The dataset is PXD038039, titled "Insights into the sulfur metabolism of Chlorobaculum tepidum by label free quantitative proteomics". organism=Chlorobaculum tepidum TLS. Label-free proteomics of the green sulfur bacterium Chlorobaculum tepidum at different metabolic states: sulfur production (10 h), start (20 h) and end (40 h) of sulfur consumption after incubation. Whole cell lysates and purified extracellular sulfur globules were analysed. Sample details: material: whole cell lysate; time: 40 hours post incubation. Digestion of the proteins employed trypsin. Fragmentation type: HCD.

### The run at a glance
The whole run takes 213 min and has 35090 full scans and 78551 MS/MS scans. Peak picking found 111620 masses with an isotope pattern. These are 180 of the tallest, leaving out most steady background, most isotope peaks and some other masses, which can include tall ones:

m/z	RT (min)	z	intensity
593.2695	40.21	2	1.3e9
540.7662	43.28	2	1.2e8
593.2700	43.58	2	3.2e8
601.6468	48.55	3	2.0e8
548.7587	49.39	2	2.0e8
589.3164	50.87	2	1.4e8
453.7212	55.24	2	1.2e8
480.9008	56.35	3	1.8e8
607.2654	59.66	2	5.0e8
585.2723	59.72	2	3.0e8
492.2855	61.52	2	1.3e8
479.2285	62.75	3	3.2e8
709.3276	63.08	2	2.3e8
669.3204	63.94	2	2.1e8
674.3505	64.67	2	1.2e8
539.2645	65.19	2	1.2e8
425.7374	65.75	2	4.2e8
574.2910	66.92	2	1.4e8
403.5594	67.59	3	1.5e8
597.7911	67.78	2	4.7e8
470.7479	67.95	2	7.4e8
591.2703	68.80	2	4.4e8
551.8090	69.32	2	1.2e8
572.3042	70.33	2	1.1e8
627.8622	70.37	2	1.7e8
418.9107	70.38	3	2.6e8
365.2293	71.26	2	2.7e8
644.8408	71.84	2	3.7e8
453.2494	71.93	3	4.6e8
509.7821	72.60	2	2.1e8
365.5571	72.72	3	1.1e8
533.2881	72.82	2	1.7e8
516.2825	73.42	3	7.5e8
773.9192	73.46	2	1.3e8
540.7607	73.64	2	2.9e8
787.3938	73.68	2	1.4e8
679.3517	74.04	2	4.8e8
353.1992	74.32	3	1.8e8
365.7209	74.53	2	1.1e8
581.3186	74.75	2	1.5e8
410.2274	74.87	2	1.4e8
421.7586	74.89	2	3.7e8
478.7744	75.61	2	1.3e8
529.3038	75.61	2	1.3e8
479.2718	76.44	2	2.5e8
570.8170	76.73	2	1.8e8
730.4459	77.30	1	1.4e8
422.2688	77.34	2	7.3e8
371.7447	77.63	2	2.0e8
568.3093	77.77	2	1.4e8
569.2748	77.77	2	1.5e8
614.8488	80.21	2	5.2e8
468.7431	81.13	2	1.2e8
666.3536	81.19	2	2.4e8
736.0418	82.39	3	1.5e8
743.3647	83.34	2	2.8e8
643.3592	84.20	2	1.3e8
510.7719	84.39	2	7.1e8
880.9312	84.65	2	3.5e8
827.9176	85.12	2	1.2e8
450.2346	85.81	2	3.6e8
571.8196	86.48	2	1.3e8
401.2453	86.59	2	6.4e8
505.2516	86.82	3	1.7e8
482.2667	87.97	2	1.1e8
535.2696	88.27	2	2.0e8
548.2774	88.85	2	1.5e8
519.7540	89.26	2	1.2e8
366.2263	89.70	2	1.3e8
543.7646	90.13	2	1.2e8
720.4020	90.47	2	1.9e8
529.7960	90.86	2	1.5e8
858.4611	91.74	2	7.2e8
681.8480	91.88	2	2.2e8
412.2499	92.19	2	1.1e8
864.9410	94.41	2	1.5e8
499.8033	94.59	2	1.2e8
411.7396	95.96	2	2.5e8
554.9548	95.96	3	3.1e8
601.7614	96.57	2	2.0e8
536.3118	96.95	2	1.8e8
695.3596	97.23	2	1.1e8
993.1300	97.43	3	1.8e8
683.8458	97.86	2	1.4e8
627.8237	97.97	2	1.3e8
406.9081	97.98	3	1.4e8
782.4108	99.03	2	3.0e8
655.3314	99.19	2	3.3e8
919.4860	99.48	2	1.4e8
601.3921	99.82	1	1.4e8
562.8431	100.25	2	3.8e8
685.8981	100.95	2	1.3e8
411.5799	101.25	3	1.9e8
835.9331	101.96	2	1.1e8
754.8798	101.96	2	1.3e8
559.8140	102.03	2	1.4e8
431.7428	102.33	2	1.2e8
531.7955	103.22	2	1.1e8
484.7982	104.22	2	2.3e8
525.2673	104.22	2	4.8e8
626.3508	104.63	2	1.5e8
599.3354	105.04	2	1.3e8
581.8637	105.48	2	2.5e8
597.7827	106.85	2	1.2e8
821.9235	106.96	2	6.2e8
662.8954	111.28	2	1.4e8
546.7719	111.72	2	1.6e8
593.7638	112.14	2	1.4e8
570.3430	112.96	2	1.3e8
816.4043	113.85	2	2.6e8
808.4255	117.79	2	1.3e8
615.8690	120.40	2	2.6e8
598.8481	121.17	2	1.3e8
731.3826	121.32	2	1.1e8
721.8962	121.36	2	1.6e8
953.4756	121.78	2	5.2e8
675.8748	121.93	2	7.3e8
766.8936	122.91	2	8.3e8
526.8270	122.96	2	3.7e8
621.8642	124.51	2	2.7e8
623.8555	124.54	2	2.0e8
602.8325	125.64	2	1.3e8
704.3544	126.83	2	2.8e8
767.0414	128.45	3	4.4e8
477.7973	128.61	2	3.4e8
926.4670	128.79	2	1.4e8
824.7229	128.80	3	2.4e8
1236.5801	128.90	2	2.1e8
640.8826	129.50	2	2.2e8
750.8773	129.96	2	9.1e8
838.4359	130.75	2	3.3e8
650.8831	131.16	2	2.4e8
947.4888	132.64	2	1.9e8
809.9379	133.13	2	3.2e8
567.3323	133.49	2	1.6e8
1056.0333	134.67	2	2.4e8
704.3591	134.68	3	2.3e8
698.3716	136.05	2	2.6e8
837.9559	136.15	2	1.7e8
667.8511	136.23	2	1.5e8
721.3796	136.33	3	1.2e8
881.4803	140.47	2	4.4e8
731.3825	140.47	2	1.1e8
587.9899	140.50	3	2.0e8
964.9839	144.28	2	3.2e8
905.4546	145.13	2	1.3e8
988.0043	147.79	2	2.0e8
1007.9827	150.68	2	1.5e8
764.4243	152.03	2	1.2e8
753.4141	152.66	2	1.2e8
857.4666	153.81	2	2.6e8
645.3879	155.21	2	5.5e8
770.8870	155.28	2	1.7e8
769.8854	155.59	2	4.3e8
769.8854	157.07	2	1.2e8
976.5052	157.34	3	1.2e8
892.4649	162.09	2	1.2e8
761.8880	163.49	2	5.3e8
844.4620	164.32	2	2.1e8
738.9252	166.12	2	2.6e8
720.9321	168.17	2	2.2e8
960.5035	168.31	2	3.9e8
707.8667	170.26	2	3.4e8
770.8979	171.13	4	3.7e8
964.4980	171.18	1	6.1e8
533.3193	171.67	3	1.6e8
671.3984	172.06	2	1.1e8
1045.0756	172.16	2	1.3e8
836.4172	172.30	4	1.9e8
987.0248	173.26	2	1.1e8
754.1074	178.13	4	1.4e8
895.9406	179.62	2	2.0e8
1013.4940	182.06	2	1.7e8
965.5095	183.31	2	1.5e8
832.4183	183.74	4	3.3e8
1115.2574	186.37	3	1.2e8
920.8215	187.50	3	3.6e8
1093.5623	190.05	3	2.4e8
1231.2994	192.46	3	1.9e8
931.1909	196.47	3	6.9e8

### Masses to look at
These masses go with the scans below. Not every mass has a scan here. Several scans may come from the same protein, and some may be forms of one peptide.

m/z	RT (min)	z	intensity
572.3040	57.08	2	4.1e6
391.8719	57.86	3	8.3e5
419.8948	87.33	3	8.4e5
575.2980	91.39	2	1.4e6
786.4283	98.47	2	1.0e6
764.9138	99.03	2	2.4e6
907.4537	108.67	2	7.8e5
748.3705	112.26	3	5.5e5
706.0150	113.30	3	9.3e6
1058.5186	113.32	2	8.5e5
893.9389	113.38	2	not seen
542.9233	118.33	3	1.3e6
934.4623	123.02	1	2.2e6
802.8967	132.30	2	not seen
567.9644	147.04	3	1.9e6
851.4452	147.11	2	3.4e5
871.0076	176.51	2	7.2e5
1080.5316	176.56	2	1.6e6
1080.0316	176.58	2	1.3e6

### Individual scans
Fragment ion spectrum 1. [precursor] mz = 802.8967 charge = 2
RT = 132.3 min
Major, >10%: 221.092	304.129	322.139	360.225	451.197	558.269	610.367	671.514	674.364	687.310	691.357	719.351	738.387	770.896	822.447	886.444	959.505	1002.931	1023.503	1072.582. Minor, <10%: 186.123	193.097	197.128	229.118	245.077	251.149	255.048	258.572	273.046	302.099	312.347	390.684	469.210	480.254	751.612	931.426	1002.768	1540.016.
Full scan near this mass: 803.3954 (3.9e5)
Top hit: GYTFLHPDPLAM(+15.99)AR
Confidence: 0.90
Fragment annotation: y6 (674.364); y8 (886.444); y9 (1023.503); b2 (221.092); b3 (322.139); b4 (469.210); b6 (719.351); b8 (931.426); y6-CH4SO (610.367); y8-CH4SO (822.447); y9-CH4SO (959.505); y10-CH4SO (1072.582); b3-H2O (304.129); b4-H2O (451.197); a2 (193.097); a6 (691.357); precursor-CH4SO++ (770.896)

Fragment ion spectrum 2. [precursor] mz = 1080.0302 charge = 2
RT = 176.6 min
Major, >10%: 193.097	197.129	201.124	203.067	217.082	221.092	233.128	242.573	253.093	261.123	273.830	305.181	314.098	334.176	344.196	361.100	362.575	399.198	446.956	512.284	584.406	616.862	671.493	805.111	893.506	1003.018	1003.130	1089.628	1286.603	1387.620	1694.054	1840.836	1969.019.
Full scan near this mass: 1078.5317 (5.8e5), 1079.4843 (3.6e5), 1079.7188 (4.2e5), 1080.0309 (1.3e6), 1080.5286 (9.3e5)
Top hit: ISDSEEFDFPVFTLNLSAK
Confidence: 0.60
Other contenders: none of these - 0.40
Fragment annotation: y3 (305.181); y8 (893.506); y10 (1089.628); b2 (201.124)

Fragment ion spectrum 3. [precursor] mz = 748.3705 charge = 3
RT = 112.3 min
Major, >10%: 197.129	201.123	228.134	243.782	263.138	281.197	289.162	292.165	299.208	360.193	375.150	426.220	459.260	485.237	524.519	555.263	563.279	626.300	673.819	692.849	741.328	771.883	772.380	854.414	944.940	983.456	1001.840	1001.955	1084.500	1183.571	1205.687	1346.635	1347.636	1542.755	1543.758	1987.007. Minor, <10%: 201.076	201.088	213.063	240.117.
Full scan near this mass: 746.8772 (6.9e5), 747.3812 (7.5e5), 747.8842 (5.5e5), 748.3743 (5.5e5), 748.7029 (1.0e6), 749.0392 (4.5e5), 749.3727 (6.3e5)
Top hit: GLGVSTGEPVYVTEIDAEHNR
Confidence: 0.99
Fragment annotation: y2 (289.162); y3 (426.220); y4 (555.263); y5 (626.300); y6 (741.328); y7 (854.414); y8 (983.456); y9 (1084.500); y10 (1183.571); y11 (1346.635); y11++ (673.819); y13 (1542.755); y13++ (771.883); b3 (228.134); int PV (197.129); int AE (201.088); int VT (201.123); int VY (263.138); int PVY (360.193); int STGE (375.150); int PVYV (459.260); y11 iso1 (1347.636); y13 iso1 (1543.758)

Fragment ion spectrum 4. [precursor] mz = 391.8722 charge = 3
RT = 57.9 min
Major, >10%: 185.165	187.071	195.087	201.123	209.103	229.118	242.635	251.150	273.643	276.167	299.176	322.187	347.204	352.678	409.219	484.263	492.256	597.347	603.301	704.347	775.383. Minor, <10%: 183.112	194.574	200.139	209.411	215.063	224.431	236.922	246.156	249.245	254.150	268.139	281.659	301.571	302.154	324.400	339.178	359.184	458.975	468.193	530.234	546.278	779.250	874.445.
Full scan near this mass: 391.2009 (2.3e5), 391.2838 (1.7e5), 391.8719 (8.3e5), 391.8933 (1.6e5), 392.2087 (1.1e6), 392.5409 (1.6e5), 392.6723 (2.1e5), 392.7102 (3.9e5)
Top hit: ADLVATGHYAR
Confidence: 0.99
Fragment annotation: y2 (246.156); y3 (409.219); y4 (546.278); y4++ (273.643); y5 (603.301); y5++ (302.154); y6 (704.347); y6++ (352.678); y7 (775.383); y8 (874.445); b2 (187.071)

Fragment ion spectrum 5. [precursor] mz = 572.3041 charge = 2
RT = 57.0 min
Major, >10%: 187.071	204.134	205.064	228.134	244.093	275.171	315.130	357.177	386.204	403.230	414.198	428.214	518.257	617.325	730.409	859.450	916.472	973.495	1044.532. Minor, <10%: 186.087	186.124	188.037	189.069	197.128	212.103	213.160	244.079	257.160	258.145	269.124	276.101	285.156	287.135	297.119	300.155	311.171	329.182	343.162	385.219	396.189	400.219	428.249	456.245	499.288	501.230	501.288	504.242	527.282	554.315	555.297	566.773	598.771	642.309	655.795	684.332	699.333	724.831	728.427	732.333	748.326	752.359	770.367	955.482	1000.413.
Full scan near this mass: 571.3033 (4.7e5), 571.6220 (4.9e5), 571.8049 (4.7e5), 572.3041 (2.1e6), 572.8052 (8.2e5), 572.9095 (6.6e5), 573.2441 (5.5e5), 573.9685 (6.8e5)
Top hit: VAGGEIVDQAGK
Confidence: 0.99
Fragment annotation: y2 (204.134); y3 (275.171); y4 (403.230); y5 (518.257); y6 (617.325); y7 (730.409); y8 (859.450); y9 (916.472); y10 (973.495); y11 (1044.532); b3 (228.134); b4 (285.156); b5 (414.198); b6 (527.282); y2-H2O (186.124); y3-H2O (257.160); y3-NH3 (258.145); y4-H2O (385.219); y4-NH3 (386.204); y5-NH3 (501.230); y10-H2O (955.482); b5-H2O (396.189); a6 (499.288); int AGG (186.087); int GE (187.071); int IV (213.160); int DQ (244.093); int GEI (300.155); int DQA (315.130); int VDQ (343.162); int GGEI (357.177); int IVDQ (456.245)
Apparently also in the isolation window: GM(+15.99)AMNPVDHPM(+15.99)GGGEGK (3+, m/z 572.91): b2 (205.064); b3 (276.101); y6 (504.242); y8 (748.326); y10 (1000.413)

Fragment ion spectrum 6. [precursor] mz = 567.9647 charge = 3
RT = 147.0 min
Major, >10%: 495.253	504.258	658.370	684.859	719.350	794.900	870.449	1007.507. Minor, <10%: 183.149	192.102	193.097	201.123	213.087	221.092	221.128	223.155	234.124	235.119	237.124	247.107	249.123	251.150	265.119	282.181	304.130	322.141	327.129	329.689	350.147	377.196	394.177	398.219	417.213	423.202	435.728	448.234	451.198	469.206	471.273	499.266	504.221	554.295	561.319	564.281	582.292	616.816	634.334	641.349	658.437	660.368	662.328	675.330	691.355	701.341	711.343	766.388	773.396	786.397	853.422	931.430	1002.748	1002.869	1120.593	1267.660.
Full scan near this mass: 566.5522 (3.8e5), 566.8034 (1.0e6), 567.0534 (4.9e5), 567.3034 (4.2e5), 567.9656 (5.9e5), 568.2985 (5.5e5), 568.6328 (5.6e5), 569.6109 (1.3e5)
Top hit: LGYTFLHPDPLAMAR
Confidence: 0.99
Fragment annotation: y3 (377.196); y4 (448.234); y5 (561.319); y6 (658.370); y6++ (329.689); y7 (773.396); y8 (870.449); y8++ (435.728); y9 (1007.507); y9++ (504.258); y10 (1120.593); y11 (1267.660); y11++ (634.334); y12++ (684.859); y13++ (766.388); y14++ (794.900); b5 (582.292); y6-NH3 (641.349); y8-NH3 (853.422); y9-H2O++ (495.253); b4-H2O (417.213); b5-H2O (564.281); a5 (554.295); int GY-CO (193.097); int PD (213.087); int GY (221.092); int TF-CO (221.128); int LH-CO (223.155); int HP (235.119); int YT-CO (237.124); int YT-H2O (247.107); int TF (249.123); int LH (251.150); int YT (265.119); int PLA (282.181); int GYT-H2O (304.130); int GYT (322.141); int HPD (350.147); int FLH (398.219); int GYTF (469.206); int TFLH (499.266)

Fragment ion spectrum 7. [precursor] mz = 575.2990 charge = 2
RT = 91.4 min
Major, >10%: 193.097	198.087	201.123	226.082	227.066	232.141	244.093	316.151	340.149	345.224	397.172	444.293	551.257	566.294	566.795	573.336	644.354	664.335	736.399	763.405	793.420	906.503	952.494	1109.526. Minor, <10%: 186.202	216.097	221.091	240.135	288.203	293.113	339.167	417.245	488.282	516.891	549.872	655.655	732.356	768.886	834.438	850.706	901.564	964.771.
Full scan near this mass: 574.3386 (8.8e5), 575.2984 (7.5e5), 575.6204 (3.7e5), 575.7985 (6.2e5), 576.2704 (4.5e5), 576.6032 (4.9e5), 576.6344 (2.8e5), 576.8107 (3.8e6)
Top hit: QDLGYEVIGR
Confidence: 0.99
Fragment annotation: y2 (232.141); y3 (345.224); y4 (444.293); y5 (573.336); y6 (736.399); y7 (793.420); y8 (906.503); b2 (244.093); b2-H2O (226.082); b2-NH3 (227.066); b3-H2O (339.167); b3-NH3 (340.149); b4-NH3 (397.172); a2 (216.097); precursor-H2O++ (566.294); int GY-CO (193.097); int GY (221.091); int YE (293.113); precursor-H2O++ iso1 (566.795)

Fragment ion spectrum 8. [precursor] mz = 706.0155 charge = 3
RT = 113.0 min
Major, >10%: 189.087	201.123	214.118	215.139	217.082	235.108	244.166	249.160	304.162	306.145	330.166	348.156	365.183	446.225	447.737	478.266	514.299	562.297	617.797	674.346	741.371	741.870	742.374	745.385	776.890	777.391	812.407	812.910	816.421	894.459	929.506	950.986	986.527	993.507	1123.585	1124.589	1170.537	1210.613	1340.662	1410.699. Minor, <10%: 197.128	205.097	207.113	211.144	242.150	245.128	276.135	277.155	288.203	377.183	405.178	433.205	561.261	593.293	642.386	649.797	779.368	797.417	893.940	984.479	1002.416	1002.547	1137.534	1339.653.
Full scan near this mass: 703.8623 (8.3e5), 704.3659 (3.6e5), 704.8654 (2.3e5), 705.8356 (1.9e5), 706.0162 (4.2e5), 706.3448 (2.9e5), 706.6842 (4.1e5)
Top hit: SELYAAAAESHGLAALQEER
Confidence: 0.99
Fragment annotation: y2 (304.162); y3 (433.205); y4 (561.261); y5 (674.346); y6 (745.385); y7 (816.421); y8 (929.506); y9 (986.527); y10 (1123.585); y10++ (562.297); y11 (1210.613); y12 (1339.653); y13 (1410.699); y14++ (741.371); y15++ (776.890); y16++ (812.407); y17++ (893.940); b2 (217.082); b3 (330.166); a2 (189.087); int YA-CO (207.113); int AAA (214.118); int YA (235.108); int LQ (242.150); int LY-CO (249.160); int LY (277.155); int YAA (306.145); int YAAA (377.183); y14++ iso1 (741.870); y14++ iso2 (742.374); y15++ iso1 (777.391); y16++ iso1 (812.910); y10 iso1 (1124.589); y12 iso1 (1340.662)

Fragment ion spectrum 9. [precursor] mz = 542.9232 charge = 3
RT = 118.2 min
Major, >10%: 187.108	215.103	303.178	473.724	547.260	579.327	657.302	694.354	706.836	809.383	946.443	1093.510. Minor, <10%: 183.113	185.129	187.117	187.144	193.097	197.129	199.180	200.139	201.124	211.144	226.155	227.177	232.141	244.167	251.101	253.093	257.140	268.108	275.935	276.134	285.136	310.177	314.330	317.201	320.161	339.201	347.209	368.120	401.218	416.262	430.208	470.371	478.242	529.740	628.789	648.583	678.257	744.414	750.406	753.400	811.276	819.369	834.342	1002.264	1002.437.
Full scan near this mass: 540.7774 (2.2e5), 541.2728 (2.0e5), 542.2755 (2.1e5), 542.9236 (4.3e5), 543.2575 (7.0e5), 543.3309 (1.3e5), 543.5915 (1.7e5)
Top hit: DVVGYFHDDYLAGR
Confidence: 0.99
Fragment annotation: y2 (232.141); y3 (303.178); y4 (416.262); y5 (579.327); y6 (694.354); y7 (809.383); y8 (946.443); y8++ (473.724); y9 (1093.510); y9++ (547.260); y10++ (628.789); y11++ (657.302); y12++ (706.836); b2 (215.103); a2 (187.108); int LA (185.129); int HD (253.093); int FH-CO (257.140); int FH (285.136); int VGY (320.161); int HDD (368.120)

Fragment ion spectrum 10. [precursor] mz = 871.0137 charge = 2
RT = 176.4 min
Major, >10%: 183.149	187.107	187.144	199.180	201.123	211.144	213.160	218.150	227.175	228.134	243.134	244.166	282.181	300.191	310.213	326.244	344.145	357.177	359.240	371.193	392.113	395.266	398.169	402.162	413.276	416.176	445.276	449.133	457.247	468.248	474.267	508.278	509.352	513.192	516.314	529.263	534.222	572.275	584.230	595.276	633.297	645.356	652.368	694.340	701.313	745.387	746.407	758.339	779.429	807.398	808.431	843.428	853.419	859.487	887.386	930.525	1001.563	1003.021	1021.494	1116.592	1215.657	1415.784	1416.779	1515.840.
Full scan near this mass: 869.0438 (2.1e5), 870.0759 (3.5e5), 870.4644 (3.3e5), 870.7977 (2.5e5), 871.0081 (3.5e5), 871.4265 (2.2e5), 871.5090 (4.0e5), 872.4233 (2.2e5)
Top hit: LIVSIVDAAITEANIAK
Confidence: 0.90
Fragment annotation: y2 (218.150); y4 (445.276); y5 (516.314); y6 (645.356); y7 (746.407); y8 (859.487); y9 (930.525); y10 (1001.563); y11 (1116.592); y12 (1215.657); y14 (1415.784); b2 (227.175); b3 (326.244); b4 (413.276); y2-NH3 (201.123); b4-H2O (395.266); a2 (199.180); int IVS-H2O (282.181); int IVS (300.191); int VDAA (357.177); int DAAI (371.193); int TEAN (416.176); y14 iso1 (1416.779)

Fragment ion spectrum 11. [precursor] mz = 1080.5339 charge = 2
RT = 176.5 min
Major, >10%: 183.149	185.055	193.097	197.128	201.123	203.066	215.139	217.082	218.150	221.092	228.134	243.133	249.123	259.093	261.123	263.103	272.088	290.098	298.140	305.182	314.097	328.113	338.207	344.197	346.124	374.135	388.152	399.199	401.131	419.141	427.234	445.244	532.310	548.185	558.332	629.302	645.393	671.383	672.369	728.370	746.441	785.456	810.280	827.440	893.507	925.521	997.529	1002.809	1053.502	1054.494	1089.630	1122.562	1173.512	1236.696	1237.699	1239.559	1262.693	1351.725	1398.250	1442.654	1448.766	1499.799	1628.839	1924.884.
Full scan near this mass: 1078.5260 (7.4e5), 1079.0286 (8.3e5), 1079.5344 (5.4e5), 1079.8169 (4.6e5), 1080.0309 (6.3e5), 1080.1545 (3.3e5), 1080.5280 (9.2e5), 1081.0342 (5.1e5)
Top hit: ISDSEEFDFPVFTLNLSAK with an M+1 precursor
Confidence: 0.99
Fragment annotation: y2 (218.150); y3 (305.182); y5 (532.310); y6 (645.393); y7 (746.441); y8 (893.507); y10 (1089.630); y11 (1236.696); y12 (1351.725); b2 (201.123); b3-H2O (298.140); b17-NH3 (1924.884); int SDS-H2O (272.088); int SDS (290.098); int SEE-H2O (328.113); int FPV (344.197); int SEE (346.124); int SDSE (419.141); int PVFT (445.244); int PVFTL (558.332); int PVFTLN (672.369); y11 iso1 (1237.699)

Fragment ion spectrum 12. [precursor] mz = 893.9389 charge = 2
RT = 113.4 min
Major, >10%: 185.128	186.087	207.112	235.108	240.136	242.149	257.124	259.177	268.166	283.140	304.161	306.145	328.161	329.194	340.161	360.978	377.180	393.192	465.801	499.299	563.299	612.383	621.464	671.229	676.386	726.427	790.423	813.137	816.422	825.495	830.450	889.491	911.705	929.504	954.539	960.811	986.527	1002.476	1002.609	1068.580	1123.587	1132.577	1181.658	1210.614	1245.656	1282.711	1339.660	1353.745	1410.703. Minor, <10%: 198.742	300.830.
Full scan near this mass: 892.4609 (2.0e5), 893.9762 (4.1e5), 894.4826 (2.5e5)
Against scan 8, the neutral mass is about 329.16 Da lighter. The peaks in common include that scan's y2, y7, y8, y9, y10, y11, y12 and y13.
Top hit: YAAAAESHGLAALQEER
Confidence: 0.99
Fragment annotation: y2 (304.161); y7 (816.422); y8 (929.504); y9 (986.527); y10 (1123.587); y11 (1210.614); y12 (1339.660); y13 (1410.703); b2 (235.108); b3 (306.145); b4 (377.180); a2 (207.112); int GLA (242.149)

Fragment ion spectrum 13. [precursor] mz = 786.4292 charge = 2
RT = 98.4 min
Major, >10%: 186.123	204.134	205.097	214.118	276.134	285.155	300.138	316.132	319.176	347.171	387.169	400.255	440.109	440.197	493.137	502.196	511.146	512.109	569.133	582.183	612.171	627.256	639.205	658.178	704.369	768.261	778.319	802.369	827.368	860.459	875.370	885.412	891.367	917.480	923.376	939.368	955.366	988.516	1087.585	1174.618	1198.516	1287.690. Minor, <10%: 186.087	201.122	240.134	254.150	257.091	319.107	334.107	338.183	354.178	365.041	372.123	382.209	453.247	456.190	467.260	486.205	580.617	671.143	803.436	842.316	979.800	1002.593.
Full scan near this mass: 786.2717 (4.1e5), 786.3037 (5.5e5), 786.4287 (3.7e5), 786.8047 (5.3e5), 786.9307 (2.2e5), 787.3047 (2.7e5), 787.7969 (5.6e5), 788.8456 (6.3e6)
Top hit: VNAISVAGGVSANSGLR
Confidence: 0.99
Fragment annotation: y7 (704.369); y8 (803.436); y9 (860.459); y10 (917.480); y11 (988.516); y12 (1087.585); y13 (1174.618); y14 (1287.690); b2 (214.118); b3 (285.155); b5-H2O (467.260); a2 (186.123); int AGG (186.087)
Apparently also in the isolation window: ADM(+15.99)PAMPPGGM(+15.99)GGGMY (2+, m/z 786.30): b3 (334.107); b5 (502.196); y9 (842.316); y10 (939.368)

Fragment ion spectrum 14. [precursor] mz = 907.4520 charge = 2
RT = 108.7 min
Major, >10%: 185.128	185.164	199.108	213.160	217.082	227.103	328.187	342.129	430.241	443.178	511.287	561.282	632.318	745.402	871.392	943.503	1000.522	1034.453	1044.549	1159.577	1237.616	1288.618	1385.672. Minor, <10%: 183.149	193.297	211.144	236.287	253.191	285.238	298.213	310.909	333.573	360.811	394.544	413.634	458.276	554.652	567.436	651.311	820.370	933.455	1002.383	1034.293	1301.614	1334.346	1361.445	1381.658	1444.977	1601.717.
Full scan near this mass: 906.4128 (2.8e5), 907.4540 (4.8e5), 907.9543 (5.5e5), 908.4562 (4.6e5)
Top hit: VLDTPEDTPTLAPSAMR
Confidence: 0.99
Fragment annotation: y5 (561.282); y6 (632.318); y7 (745.402); y9 (943.503); y10 (1044.549); y11 (1159.577); y12 (1288.618); y13 (1385.672); b2 (213.160); b3 (328.187); a2 (185.164); int LA (185.128); int TP (199.108); int DT (217.082); int PE (227.103); int PED (342.129); int DTPE (443.178)

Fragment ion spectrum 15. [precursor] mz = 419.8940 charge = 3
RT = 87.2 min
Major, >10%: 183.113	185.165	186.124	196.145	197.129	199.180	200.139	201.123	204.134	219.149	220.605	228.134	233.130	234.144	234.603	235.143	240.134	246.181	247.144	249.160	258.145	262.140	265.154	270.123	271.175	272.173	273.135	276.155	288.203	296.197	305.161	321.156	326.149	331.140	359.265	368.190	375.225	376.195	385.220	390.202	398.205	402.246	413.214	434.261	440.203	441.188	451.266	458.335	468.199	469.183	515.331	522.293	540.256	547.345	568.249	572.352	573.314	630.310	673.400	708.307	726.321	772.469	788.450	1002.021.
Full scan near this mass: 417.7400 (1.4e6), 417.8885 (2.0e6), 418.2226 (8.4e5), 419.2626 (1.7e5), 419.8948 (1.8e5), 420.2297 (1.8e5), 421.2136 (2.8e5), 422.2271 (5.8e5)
Top hit: QGYHVTGLNIR
Confidence: 0.99
Fragment annotation: y2 (288.203); y3 (402.246); y4 (515.331); y5 (572.352); y6 (673.400); y7 (772.469); y2-NH3 (271.175); y3-NH3 (385.220); b3-H2O (331.140); b4-H2O (468.199); b4-NH3 (469.183); b4-H2O++ (234.603); b5-NH3 (568.249); b7-NH3 (726.321); a3 (321.156); int VTG-H2O (240.134); int VTG (258.145)

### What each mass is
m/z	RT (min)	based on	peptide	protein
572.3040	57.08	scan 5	VAGGEIVDQAGK	mnmA
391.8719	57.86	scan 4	ADLVATGHYAR	mnmA
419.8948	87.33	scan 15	QGYHVTGLNIR	mnmA
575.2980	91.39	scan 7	QDLGYEVIGR	tsaD
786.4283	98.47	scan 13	VNAISVAGGVSANSGLR	tsaD
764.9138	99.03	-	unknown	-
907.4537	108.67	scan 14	VLDTPEDTPTLAPSAMR	mnmA
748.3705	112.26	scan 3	GLGVSTGEPVYVTEIDAEHNR	mnmA
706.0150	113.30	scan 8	SELYAAAAESHGLAALQEER	NAD-dependent epimerase/dehydratase domain-containing protein (Q8KFY1)
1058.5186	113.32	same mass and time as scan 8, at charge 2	SELYAAAAESHGLAALQEER	NAD-dependent epimerase/dehydratase domain-containing protein (Q8KFY1)
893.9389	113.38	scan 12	YAAAAESHGLAALQEER	NAD-dependent epimerase/dehydratase domain-containing protein (Q8KFY1)
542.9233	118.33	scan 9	DVVGYFHDDYLAGR	mnmA
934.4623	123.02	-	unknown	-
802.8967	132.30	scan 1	GYTFLHPDPLAM(+15.99)AR	NAD-dependent epimerase/dehydratase domain-containing protein (Q8KFY1)
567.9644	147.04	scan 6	LGYTFLHPDPLAMAR	NAD-dependent epimerase/dehydratase domain-containing protein (Q8KFY1)
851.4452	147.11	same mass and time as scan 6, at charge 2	LGYTFLHPDPLAMAR	NAD-dependent epimerase/dehydratase domain-containing protein (Q8KFY1)
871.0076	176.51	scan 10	LIVSIVDAAITEANIAK	tsaD
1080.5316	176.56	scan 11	ISDSEEFDFPVFTLNLSAK with an M+1 precursor	mnmA
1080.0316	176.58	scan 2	ISDSEEFDFPVFTLNLSAK (uncertain)	mnmA, if the peptide is right

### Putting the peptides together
- Scans 1, 6, 8 and 12: 4 peptides of NAD-dependent epimerase/dehydratase domain-containing protein (CT0189, Q8KFY1). These scans cover residues 224-243 and 261-275 of its 278 residues.
- Scans 3, 4, 5, 9, 11, 14 and 15: 7 peptides of tRNA-specific 2-thiouridylase MnmA (mnmA, Q8KBD3). These scans cover residues 27-73, 77-90, 116-126, 216-227 and 245-265 of its 366 residues. Scan 2 may belong here too.
- Scans 7, 10 and 13: 3 peptides of tRNA N6-adenosine threonylcarbamoyltransferase (tsaD, Q8KGA4). These scans cover residues 52-68, 149-158 and 272-288 of its 353 residues.